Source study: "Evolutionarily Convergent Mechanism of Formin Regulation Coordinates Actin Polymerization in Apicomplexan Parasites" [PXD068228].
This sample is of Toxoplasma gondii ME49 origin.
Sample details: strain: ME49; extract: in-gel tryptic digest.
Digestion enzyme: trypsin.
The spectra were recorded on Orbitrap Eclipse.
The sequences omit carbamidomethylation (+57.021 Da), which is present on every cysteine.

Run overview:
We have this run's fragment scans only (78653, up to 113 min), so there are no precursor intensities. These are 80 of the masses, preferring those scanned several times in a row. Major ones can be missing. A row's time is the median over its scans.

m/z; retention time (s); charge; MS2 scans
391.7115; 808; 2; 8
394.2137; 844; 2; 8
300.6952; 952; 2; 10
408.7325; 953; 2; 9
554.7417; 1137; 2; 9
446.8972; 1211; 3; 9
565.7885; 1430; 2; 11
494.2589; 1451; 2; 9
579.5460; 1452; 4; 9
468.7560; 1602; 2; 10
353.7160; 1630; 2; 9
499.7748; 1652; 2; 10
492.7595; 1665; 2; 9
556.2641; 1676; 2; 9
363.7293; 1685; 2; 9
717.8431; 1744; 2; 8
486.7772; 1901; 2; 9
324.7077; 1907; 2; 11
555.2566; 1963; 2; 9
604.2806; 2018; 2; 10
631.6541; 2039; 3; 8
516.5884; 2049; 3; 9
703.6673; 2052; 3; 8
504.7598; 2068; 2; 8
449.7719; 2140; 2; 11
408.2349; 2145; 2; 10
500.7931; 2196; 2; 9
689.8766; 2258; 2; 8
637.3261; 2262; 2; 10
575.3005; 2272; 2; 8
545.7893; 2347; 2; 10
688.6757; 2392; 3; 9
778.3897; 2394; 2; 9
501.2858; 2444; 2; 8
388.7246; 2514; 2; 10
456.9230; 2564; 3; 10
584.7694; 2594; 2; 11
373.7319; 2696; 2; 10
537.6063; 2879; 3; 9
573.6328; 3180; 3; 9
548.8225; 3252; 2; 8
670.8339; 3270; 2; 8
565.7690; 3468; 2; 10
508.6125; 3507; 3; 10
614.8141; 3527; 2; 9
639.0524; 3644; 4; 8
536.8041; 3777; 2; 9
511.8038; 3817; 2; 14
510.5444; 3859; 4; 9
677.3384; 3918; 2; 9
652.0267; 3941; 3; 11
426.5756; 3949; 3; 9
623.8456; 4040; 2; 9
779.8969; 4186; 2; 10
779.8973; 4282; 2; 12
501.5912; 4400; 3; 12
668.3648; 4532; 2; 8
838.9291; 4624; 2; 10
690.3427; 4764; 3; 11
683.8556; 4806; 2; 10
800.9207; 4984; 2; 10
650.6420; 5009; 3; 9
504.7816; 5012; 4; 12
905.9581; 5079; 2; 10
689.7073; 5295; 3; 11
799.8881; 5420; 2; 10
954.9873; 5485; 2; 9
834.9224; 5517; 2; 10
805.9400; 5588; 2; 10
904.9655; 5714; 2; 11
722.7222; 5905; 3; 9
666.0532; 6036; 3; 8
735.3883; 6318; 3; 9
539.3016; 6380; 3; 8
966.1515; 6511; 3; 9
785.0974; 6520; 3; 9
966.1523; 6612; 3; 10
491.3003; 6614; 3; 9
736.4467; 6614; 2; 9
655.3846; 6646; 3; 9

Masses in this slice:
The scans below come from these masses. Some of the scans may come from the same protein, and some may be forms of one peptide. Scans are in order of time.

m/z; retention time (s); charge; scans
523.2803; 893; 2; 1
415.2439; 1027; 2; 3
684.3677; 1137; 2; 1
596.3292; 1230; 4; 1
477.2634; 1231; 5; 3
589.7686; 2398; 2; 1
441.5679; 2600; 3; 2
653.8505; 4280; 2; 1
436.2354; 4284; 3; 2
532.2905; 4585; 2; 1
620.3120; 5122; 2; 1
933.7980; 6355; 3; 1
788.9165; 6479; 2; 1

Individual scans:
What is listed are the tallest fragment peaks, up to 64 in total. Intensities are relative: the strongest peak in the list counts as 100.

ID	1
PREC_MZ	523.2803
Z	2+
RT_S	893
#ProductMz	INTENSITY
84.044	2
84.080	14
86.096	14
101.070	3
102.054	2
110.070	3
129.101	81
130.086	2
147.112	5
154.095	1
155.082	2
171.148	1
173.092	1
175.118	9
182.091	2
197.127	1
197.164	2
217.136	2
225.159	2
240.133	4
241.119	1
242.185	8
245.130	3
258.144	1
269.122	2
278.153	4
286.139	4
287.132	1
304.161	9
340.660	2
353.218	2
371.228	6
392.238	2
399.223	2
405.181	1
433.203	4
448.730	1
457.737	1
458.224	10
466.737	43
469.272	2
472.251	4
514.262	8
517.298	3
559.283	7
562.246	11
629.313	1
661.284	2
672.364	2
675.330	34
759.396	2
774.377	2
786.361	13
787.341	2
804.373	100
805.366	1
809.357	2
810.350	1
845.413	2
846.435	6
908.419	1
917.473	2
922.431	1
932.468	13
Best match: IKELEEER
Reliability: 99%
From: Kinesin heavy chain, putative (TGME49_273560, A0A125YU28)
Peak assignments: Imm-E-H2O 84.044, Imm-K-NH3 84.080, Imm-L/I 86.096, Imm-E 102.054, y1 175.118, b2-NH3 225.159, int. KE-H2O 240.133, b2 242.185, int. KE 258.144, y2-NH3 287.132, y2 304.161, b3-H2O 353.218, b3 371.228, y3 433.203, y7-H2O^2+ 457.737, y7-NH3^2+ 458.224, y7^2+ 466.737, y4 562.246, y5 675.330, y6-H2O 786.361, y6-NH3 787.341, y6 804.373, y7 932.468

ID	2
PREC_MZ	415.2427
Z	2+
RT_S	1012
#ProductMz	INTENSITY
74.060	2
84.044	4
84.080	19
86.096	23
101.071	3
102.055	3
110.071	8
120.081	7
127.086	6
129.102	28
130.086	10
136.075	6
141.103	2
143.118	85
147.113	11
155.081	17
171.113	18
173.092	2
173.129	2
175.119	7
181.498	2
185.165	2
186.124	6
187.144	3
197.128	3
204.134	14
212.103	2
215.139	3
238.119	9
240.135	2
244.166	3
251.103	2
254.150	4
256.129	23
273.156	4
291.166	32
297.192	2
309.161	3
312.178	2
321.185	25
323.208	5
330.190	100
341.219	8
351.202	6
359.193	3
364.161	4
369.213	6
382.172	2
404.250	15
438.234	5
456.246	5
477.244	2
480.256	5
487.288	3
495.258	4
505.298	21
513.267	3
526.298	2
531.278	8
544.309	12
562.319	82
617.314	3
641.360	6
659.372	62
Best match: AVPGTLSGK
Reliability: 99%
From: Kinesin heavy chain, putative (TGME49_273560, A0A125YU28)
Peak assignments: Imm-T 74.060, Imm-K-NH3 84.080, Imm-L/I 86.096, int. PG-CO 127.086, y1-H2O 129.102, y1-NH3 130.086, a2 143.118, y1 147.113, int. PG 155.081, b2 171.113, y2-H2O 186.124, int. TL-CO 187.144, int. VP 197.128, y2 204.134, int. TL 215.139, int. PGT-H2O 238.119, int. VPG 254.150, int. PGT 256.129, y3-H2O 273.156, y3 291.166, y7-H2O^2+ 321.185, y7^2+ 330.190, int. GTLS 359.193, int. PGTL 369.213, y4 404.250, int. PGTLS 456.246, y5-H2O 487.288, y5 505.298, int. PGTLSG 513.267, y6-H2O 544.309, y6 562.319, y7-H2O 641.360, y7 659.372

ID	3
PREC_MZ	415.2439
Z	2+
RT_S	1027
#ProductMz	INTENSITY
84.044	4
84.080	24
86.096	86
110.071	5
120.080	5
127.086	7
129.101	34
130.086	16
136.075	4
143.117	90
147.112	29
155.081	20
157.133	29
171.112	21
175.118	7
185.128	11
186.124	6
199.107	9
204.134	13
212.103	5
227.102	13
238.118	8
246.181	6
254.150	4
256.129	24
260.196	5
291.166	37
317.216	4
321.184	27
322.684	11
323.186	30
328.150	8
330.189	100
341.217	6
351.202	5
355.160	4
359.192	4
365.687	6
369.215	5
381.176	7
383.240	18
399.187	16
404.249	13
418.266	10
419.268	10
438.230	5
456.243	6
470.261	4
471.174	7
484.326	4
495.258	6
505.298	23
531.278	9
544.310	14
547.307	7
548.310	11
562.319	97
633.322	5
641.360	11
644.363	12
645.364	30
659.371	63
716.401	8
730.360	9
The same precursor as scan 2 and at about the same time. Recurring here: scan 2's y1, y2, y3, y4, y5, y6, y7 and y7^2+.
Best match: AVPGTLSGK
Reliability: 99%
From: Kinesin heavy chain, putative (TGME49_273560, A0A125YU28)
Peak assignments: Imm-K-NH3 84.080, Imm-L/I 86.096, int. PG-CO 127.086, y1-H2O 129.101, y1-NH3 130.086, a2 143.117, y1 147.112, int. PG 155.081, b2 171.112, y2-H2O 186.124, y2 204.134, int. PGT-H2O 238.118, int. VPG 254.150, int. PGT 256.129, y3 291.166, y7-H2O^2+ 321.184, y7^2+ 330.189, int. GTLS 359.192, int. PGTL 369.215, y4 404.249, int. PGTLS 456.243, y5 505.298, y6-H2O 544.310, y6 562.319, y7-H2O 641.360, y7 659.371

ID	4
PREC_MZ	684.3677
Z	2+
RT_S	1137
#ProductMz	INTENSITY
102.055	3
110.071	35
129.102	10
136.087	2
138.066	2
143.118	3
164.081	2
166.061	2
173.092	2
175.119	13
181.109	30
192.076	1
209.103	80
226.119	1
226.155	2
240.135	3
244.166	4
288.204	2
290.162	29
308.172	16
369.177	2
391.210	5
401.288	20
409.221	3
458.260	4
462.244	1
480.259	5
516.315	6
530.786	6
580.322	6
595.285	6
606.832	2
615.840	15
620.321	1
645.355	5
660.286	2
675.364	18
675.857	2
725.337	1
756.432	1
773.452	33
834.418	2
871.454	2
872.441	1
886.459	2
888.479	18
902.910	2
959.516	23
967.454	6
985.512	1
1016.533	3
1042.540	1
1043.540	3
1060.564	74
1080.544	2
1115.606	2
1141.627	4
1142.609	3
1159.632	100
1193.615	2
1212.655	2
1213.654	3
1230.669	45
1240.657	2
Best match: HAVTADKEDLIR
Reliability: 99%
From: Kinesin heavy chain, putative (TGME49_273560, A0A125YU28)
Peak assignments: Imm-E 102.055, Imm-H 110.071, int. TA 173.092, y1 175.119, a2 181.109, b2 209.103, y2 288.204, b3-H2O 290.162, b3 308.172, b4-H2O 391.210, y3 401.288, b4 409.221, b5-H2O 462.244, b5 480.259, y4 516.315, y9^2+ 530.786, y10^2+ 580.322, b6 595.285, y11-H2O^2+ 606.832, y11^2+ 615.840, y5 645.355, precursor-H2O^2+ 675.364, precursor-NH3^2+ 675.857, y6-NH3 756.432, y6 773.452, b8-H2O 834.418, y7-NH3 871.454, y7 888.479, y8 959.516, b9 967.454, y9-NH3 1043.540, y9 1060.564, b10 1080.544, y10-H2O 1141.627, y10-NH3 1142.609, y10 1159.632, b11 1193.615, y11-H2O 1212.655, y11-NH3 1213.654, y11 1230.669

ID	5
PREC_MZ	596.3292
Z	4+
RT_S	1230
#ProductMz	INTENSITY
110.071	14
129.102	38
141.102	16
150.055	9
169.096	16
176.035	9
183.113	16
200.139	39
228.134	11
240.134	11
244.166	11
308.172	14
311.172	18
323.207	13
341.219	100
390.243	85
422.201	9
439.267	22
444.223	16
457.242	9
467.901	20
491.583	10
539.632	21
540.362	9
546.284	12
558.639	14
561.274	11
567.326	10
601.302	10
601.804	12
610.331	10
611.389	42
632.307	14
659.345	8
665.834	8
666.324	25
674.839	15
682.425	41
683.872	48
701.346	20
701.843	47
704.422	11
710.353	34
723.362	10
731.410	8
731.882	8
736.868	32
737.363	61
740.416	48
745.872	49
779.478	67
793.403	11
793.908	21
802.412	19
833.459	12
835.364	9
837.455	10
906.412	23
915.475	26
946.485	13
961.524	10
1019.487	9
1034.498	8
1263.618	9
Best match: QVASAKPASNHQEAALPAAAKPPK
Reliability: 90%
From: Kinesin heavy chain, putative (TGME49_273560, A0A125YU28)
Peak assignments: Imm-H 110.071, y1-H2O 129.102, int. PA-CO 141.102, int. PA 169.096, a2 200.139, b2 228.134, int. PAA 240.134, y2 244.166, int. PAAA 311.172, y3-H2O 323.207, y3 341.219, y8^2+ 390.243, int. PAAAK 439.267, b5 457.242, b11^2+ 546.284, b6-H2O 567.326, b12-H2O^2+ 601.302, b12-NH3^2+ 601.804, y6 611.389, b13-H2O^2+ 665.834, b13-NH3^2+ 666.324, b13^2+ 674.839, y7 682.425, b14-H2O^2+ 701.346, b14-NH3^2+ 701.843, b14^2+ 710.353, b15-H2O^2+ 736.868, b15-NH3^2+ 737.363, b15^2+ 745.872, y8 779.478, b16-H2O^2+ 793.403, b16-NH3^2+ 793.908, b16^2+ 802.412

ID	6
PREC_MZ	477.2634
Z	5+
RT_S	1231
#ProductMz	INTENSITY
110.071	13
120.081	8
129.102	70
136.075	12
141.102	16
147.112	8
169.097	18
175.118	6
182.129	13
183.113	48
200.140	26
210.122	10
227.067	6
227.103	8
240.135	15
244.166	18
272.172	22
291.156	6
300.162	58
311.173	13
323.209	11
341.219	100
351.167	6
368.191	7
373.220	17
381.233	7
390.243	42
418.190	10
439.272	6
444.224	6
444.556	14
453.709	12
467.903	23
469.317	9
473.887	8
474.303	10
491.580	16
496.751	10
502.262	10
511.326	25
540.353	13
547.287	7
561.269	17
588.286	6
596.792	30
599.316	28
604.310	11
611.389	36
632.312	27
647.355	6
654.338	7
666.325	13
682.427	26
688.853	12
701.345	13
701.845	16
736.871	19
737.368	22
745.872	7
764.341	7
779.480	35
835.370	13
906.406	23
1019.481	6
The same neutral mass as scan 5, in a different charge state and at about the same time. The peaks in common include that scan's b15^2+, y2, y3, y6, y7, y8 and y8^2+.
Best match: QVASAKPASNHQEAALPAAAKPPK
Reliability: 90%
From: Kinesin heavy chain, putative (TGME49_273560, A0A125YU28)
Peak assignments: Imm-H 110.071, y1-H2O 129.102, y1 147.112, a2 200.140, b2-H2O 210.122, int. PAA 240.135, y2 244.166, int. PAAA 311.173, y3-H2O 323.209, y3 341.219, b4-H2O 368.191, y8^2+ 390.243, y4 469.317, y5 540.353, y6 611.389, b13-NH3^2+ 666.325, y7 682.427, b14-H2O^2+ 701.345, b14-NH3^2+ 701.845, b15-H2O^2+ 736.871, b15-H2O^2+ isotope 737.368, b15^2+ 745.872, y8 779.480

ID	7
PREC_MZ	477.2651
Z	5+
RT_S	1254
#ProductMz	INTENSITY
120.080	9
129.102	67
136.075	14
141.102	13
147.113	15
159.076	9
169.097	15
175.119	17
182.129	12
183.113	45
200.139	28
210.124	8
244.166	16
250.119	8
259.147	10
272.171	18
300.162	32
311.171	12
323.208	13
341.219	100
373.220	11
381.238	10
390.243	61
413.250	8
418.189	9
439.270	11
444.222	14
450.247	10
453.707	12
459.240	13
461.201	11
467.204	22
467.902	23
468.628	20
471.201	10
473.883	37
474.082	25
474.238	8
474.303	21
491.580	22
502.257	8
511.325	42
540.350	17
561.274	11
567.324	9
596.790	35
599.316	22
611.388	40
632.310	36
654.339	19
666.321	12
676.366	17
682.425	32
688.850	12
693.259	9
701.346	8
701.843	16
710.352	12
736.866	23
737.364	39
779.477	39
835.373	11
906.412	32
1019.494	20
The same neutral mass as scan 5, at another charge and at about the same time. The peaks in common include scan 5's b14^2+, y2, y3, y6, y7, y8 and y8^2+.
Best match: QVASAKPASNHQEAALPAAAKPPK
Reliability: 90%
From: Kinesin heavy chain, putative (TGME49_273560, A0A125YU28)
Peak assignments: y1-H2O 129.102, y1 147.113, a2 200.139, b2-H2O 210.124, y2 244.166, int. PAAA 311.171, y3-H2O 323.208, y3 341.219, y8^2+ 390.243, y5 540.350, b6-H2O 567.324, y6 611.388, b13-NH3^2+ 666.321, y7 682.425, b14-H2O^2+ 701.346, b14-NH3^2+ 701.843, b14^2+ 710.352, b15-H2O^2+ 736.866, b15-NH3^2+ 737.364, y8 779.477

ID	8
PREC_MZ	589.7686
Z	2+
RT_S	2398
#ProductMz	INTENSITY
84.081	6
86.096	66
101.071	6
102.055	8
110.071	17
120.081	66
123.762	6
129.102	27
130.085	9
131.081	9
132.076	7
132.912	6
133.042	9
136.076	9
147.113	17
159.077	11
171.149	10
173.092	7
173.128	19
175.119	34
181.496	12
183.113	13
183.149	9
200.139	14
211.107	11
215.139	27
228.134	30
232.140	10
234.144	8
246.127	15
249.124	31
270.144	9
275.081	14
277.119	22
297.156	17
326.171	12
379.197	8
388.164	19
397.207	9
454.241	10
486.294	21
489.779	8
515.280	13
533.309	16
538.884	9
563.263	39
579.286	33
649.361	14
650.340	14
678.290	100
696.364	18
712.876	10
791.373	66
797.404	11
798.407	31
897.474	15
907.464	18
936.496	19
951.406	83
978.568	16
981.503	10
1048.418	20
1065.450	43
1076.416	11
Best match: INCIDCLDR
Reliability: 99%
From: SAC1 phosphoinositide phosphatase, putative (TGME49_316230, S8EX57)
Peak assignments: Imm-L/I 86.096, Imm-C(cam) 133.042, y1 175.119, a2 200.139, b2-NH3 211.107, b2 228.134, int. NC 275.081, b3 388.164, y4 563.263, y5 678.290, y6 791.373, y7 951.406, y8-NH3 1048.418, y8 1065.450

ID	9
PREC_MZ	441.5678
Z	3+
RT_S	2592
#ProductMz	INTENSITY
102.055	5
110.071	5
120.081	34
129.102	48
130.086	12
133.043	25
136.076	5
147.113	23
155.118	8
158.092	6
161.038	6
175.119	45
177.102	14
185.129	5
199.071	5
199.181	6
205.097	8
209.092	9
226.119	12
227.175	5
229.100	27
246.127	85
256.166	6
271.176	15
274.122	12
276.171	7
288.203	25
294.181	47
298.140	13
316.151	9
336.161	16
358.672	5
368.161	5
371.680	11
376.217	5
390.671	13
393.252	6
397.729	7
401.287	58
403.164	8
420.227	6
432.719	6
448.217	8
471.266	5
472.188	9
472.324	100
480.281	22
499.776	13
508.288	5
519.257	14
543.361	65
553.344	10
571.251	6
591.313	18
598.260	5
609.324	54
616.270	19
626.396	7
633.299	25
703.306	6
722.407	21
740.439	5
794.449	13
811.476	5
Best match: DKGFANM(+15.99)AALIR
Reliability: 98%
From: Kinesin heavy chain, putative (TGME49_273560, A0A125YU28)
Peak assignments: Imm-F 120.081, y1-NH3 158.092, y1 175.119, b2-H2O 226.119, int. AAL 256.166, y2-NH3 271.176, y2 288.203, b7^2+ 390.671, y3 401.287, a4 420.227, b4 448.217, y4 472.324, b5 519.257, y5 543.361, b6-NH3 616.270, y6-CH4SO 626.396, b6 633.299, y7-CH4SO 740.439, y8-CH4SO 811.476
Apparently also in the isolation window: CLESVFK, charge 2, m/z 441.72; its peaks: y1 147.113, b2 274.122, y2 294.181, y3 393.252, b3 403.164, y4 480.281, y5 609.324, y6 722.407

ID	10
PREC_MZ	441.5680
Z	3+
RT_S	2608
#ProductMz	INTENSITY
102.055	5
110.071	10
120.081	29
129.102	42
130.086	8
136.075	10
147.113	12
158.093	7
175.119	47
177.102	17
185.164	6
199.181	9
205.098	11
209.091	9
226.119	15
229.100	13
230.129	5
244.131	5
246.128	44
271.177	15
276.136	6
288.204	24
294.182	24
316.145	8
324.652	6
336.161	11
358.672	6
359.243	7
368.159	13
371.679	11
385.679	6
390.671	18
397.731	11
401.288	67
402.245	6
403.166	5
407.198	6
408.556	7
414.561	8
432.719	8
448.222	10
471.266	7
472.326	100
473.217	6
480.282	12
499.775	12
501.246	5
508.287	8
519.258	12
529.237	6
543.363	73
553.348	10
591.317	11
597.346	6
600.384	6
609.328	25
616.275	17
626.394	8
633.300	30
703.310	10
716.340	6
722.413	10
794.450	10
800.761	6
The same precursor as scan 9 and at about the same time. The peaks in common include that scan's b5, b6, b7^2+, y1, y2, y3, y4 and y5.
Best match: DKGFANM(+15.99)AALIR
Reliability: 98%
From: Kinesin heavy chain, putative (TGME49_273560, A0A125YU28)
Peak assignments: Imm-F 120.081, y1-NH3 158.093, y1 175.119, int. GF-CO 177.102, int. GF 205.098, b2-H2O 226.119, b2 244.131, y2-NH3 271.177, int. GFA 276.136, y2 288.204, b7^2+ 390.671, y3 401.288, b4 448.222, y4 472.326, b5-H2O 501.246, b5 519.258, y5 543.363, b6-NH3 616.275, b6 633.300, b7-CH4SO 716.340
Apparently also in the isolation window: CLESVFK, charge 2, m/z 441.72; its peaks: y1 147.113, y2 294.182, b3 403.166, y4 480.282, y5 609.328, y6 722.413

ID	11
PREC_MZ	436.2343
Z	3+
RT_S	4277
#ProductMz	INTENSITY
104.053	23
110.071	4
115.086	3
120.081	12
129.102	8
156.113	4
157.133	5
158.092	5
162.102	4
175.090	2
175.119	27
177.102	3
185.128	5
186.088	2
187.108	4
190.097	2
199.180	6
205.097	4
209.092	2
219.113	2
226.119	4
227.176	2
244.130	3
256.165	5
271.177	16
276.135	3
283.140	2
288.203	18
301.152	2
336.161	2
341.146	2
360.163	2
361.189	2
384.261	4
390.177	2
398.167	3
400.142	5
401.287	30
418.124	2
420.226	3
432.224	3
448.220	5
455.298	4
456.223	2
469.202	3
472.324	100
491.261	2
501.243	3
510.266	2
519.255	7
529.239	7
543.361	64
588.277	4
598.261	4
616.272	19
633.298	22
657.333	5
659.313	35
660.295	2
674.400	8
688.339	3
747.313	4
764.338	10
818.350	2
Relative to scan 9, this peptide measures about 16.00 Da lighter. Recurring here: scan 9's b4, b5, b6, y1, y2, y3, y4 and y5.
Best match: DKGFANMAALIR
Reliability: 98%
From: Kinesin heavy chain, putative (TGME49_273560, A0A125YU28)
Peak assignments: Imm-M 104.053, Imm-F 120.081, int. AL-CO 157.133, y1-NH3 158.092, y1 175.119, int. GF-CO 177.102, int. AL 185.128, int. AN 186.088, int. LI-CO 199.180, int. GF 205.097, int. FA 219.113, b2-H2O 226.119, int. LI 227.176, b2 244.130, int. AAL 256.165, y2-NH3 271.177, int. GFA 276.135, b3-H2O 283.140, y2 288.203, b3 301.152, y3-NH3 384.261, int. GFAN 390.177, y3 401.287, a4 420.226, b4 448.220, y4-NH3 455.298, y4 472.324, a5 491.261, b5-H2O 501.243, b5 519.255, y5 543.361, b6-NH3 616.272, b6 633.298, y6 674.400, b7-NH3 747.313, b7 764.338, b8-NH3 818.350

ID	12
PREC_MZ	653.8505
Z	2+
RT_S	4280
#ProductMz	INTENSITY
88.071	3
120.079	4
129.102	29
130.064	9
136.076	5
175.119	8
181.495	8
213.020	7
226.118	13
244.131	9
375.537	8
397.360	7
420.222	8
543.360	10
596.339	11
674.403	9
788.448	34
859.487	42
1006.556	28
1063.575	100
The same neutral mass as scan 11, at another charge and at about the same time. Shared peaks include scan 11's b2, y1, y5 and y6.
Best match: DKGFANMAALIR
Reliability: 99%
From: Kinesin heavy chain, putative (TGME49_273560, A0A125YU28)
Peak assignments: Imm-F 120.079, y1 175.119, b2-H2O 226.118, b2 244.131, y5 543.360, y11^2+ 596.339, y6 674.403, y7 788.448, y8 859.487, y9 1006.556, y10 1063.575

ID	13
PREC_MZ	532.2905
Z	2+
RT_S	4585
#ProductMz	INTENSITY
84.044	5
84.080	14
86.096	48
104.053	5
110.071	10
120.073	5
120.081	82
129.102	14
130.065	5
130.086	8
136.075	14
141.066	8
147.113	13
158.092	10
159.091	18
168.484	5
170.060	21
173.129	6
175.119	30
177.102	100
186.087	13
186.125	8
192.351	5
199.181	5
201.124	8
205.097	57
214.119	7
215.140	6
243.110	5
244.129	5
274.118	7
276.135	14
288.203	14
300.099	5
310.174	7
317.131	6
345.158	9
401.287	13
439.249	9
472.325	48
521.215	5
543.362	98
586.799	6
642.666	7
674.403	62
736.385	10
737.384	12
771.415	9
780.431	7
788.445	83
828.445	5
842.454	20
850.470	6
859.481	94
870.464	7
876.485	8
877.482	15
Compared with scan 11, the neutral mass is about 243.11 Da lighter. Shared peaks include scan 11's y1, y2, y3, y4, y5 and y6. Shifted by that mass: scan 11's b5 to 276.135 (b3 here), b7 to 521.215 (b5 here).
Best match: GFANMAALIR
Reliability: 99%
From: Kinesin heavy chain, putative (TGME49_273560, A0A125YU28)
Peak assignments: Imm-L/I 86.096, Imm-M 104.053, Imm-F 120.081, y1-NH3 158.092, y1 175.119, a2 177.102, int. AN 186.087, b2 205.097, b3 276.135, y2 288.203, y3 401.287, y4 472.325, b5 521.215, y5 543.362, y6 674.403, y7-NH3 771.415, y7 788.445, y8-NH3 842.454, y8 859.481

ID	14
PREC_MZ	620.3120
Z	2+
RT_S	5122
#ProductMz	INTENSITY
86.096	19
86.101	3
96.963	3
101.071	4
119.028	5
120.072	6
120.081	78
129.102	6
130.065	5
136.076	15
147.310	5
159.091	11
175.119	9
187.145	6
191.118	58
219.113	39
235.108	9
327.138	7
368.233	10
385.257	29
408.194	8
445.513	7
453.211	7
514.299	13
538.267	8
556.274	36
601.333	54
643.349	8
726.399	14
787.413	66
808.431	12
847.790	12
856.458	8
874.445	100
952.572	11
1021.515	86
Best match: AFFSWSEPLR
Reliability: 99%
From: SAC1 phosphoinositide phosphatase, putative (TGME49_316230, S8EX57)
Peak assignments: Imm-L/I 86.096, Imm-F 120.081, Imm-W 159.091, y1 175.119, a2 191.118, b2 219.113, int. FS 235.108, y3-NH3 368.233, y3 385.257, b4 453.211, y4 514.299, y5 601.333, y6 787.413, y7 874.445, y8 1021.515

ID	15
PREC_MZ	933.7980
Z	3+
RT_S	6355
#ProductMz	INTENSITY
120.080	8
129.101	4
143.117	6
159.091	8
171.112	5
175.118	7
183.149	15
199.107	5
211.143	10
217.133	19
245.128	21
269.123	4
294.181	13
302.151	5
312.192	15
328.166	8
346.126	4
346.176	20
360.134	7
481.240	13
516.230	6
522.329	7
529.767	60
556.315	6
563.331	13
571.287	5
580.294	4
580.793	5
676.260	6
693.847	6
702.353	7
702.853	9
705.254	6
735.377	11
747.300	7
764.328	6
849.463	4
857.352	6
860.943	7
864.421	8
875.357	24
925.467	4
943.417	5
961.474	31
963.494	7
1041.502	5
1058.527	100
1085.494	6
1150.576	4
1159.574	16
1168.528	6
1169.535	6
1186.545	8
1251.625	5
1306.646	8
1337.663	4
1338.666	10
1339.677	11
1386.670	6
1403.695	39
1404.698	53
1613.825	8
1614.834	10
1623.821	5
Best match: AVTDECAQPLTPLPFTPPEGDQLFR
Reliability: 99%
From: SAC1 phosphoinositide phosphatase, putative (TGME49_316230, S8EX57)
Peak assignments: Imm-F 120.080, a2 143.117, b2 171.112, y1 175.118, int. PL-CO 183.149, int. TP 199.107, int. PL 211.143, int. PF-CO 217.133, int. PF 245.128, int. PLT-H2O 294.181, int. PLT 312.192, int. PFT-H2O 328.166, int. TDE 346.126, int. PFT 346.176, int. CAQ 360.134, y8^2+ 481.240, b5 516.230, int. PLTPL 522.329, y9^2+ 529.767, int. PLPFT 556.315, y4 563.331, y10-H2O^2+ 571.287, y10^2+ 580.294, y10^2+ isotope 580.793, b6 676.260, y12^2+ 702.353, y12^2+ isotope 702.853, y6 735.377, b7 747.300, b8-H2O 857.352, y7 864.421, b8 875.357, y8 961.474, y9-NH3 1041.502, y9 1058.527, b10 1085.494, y10 1159.574, b11-H2O 1168.528, b11-H2O isotope 1169.535, b11 1186.545, y11 1306.646, y12-NH3 1386.670, y12 1403.695, y12 isotope 1404.698, y14 1613.825, y14 isotope 1614.834

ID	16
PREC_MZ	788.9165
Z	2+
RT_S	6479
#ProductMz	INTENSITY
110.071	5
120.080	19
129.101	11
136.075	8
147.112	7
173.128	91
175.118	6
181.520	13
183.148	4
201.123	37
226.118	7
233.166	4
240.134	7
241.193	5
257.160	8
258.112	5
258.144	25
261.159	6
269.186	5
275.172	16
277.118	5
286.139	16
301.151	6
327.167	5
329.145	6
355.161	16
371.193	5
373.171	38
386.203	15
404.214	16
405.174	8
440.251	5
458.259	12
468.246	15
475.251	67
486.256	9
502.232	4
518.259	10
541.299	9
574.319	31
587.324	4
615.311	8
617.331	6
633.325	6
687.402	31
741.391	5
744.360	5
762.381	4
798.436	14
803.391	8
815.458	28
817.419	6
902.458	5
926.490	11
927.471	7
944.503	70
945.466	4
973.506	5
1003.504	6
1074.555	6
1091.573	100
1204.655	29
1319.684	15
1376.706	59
Best match: SLGDLFEQLVAEQK
Reliability: 99%
From: SAC1 phosphoinositide phosphatase, putative (TGME49_316230, S8EX57)
Peak assignments: Imm-F 120.080, y1-H2O 129.101, y1 147.112, a2 173.128, b2 201.123, int. LF-CO 233.166, b3-H2O 240.134, y2-H2O 257.160, b3 258.144, int. LF 261.159, y2 275.172, int. FE 277.118, int. LGD 286.139, int. AEQ 329.145, b4-H2O 355.161, int. EQL 371.193, b4 373.171, y3-H2O 386.203, y3 404.214, int. FEQ 405.174, a5 458.259, b5-H2O 468.246, y4 475.251, b5 486.256, int. LFEQ 518.259, y5 574.319, b6-H2O 615.311, b6 633.325, y6 687.402, b7-H2O 744.360, y7-NH3 798.436, y7 815.458, y8-H2O 926.490, y8-NH3 927.471, y8 944.503, b9 1003.504, y9-NH3 1074.555, y9 1091.573, y10 1204.655, y11 1319.684, y12 1376.706

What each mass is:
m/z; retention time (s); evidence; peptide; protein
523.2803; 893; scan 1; IKELEEER; Kinesin heavy chain, putative (A0A125YU28)
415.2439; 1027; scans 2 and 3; AVPGTLSGK; Kinesin heavy chain, putative (A0A125YU28)
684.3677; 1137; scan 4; HAVTADKEDLIR; Kinesin heavy chain, putative (A0A125YU28)
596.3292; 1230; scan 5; QVASAKPASNHQEAALPAAAKPPK; Kinesin heavy chain, putative (A0A125YU28)
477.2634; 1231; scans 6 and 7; QVASAKPASNHQEAALPAAAKPPK; Kinesin heavy chain, putative (A0A125YU28)
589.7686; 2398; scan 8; INCIDCLDR; SAC1 phosphoinositide phosphatase, putative (S8EX57)
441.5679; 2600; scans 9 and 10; DKGFANM(+15.99)AALIR; Kinesin heavy chain, putative (A0A125YU28)
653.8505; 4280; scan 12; DKGFANMAALIR; Kinesin heavy chain, putative (A0A125YU28)
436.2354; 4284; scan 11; DKGFANMAALIR; Kinesin heavy chain, putative (A0A125YU28)
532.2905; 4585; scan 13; GFANMAALIR; Kinesin heavy chain, putative (A0A125YU28)
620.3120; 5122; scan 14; AFFSWSEPLR; SAC1 phosphoinositide phosphatase, putative (S8EX57)
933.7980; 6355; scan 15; AVTDECAQPLTPLPFTPPEGDQLFR; SAC1 phosphoinositide phosphatase, putative (S8EX57)
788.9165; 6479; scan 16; SLGDLFEQLVAEQK; SAC1 phosphoinositide phosphatase, putative (S8EX57)

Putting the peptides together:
- Scans 1, 2, 3, 4, 5, 6, 7, 9, 10, 11, 12 and 13: 6 peptides of Kinesin heavy chain, putative (TGME49_273560, A0A125YU28). These scans cover residues 1401-1408, 1446-1457, 1507-1530, 1538-1546 and 1624-1635 of its 1641 residues.
- Scans 8, 14, 15 and 16: 4 peptides of SAC1 phosphoinositide phosphatase, putative (TGME49_316230, S8EX57). These scans cover residues 531-544, 604-613, 633-641 and 752-776 of its 1006 residues.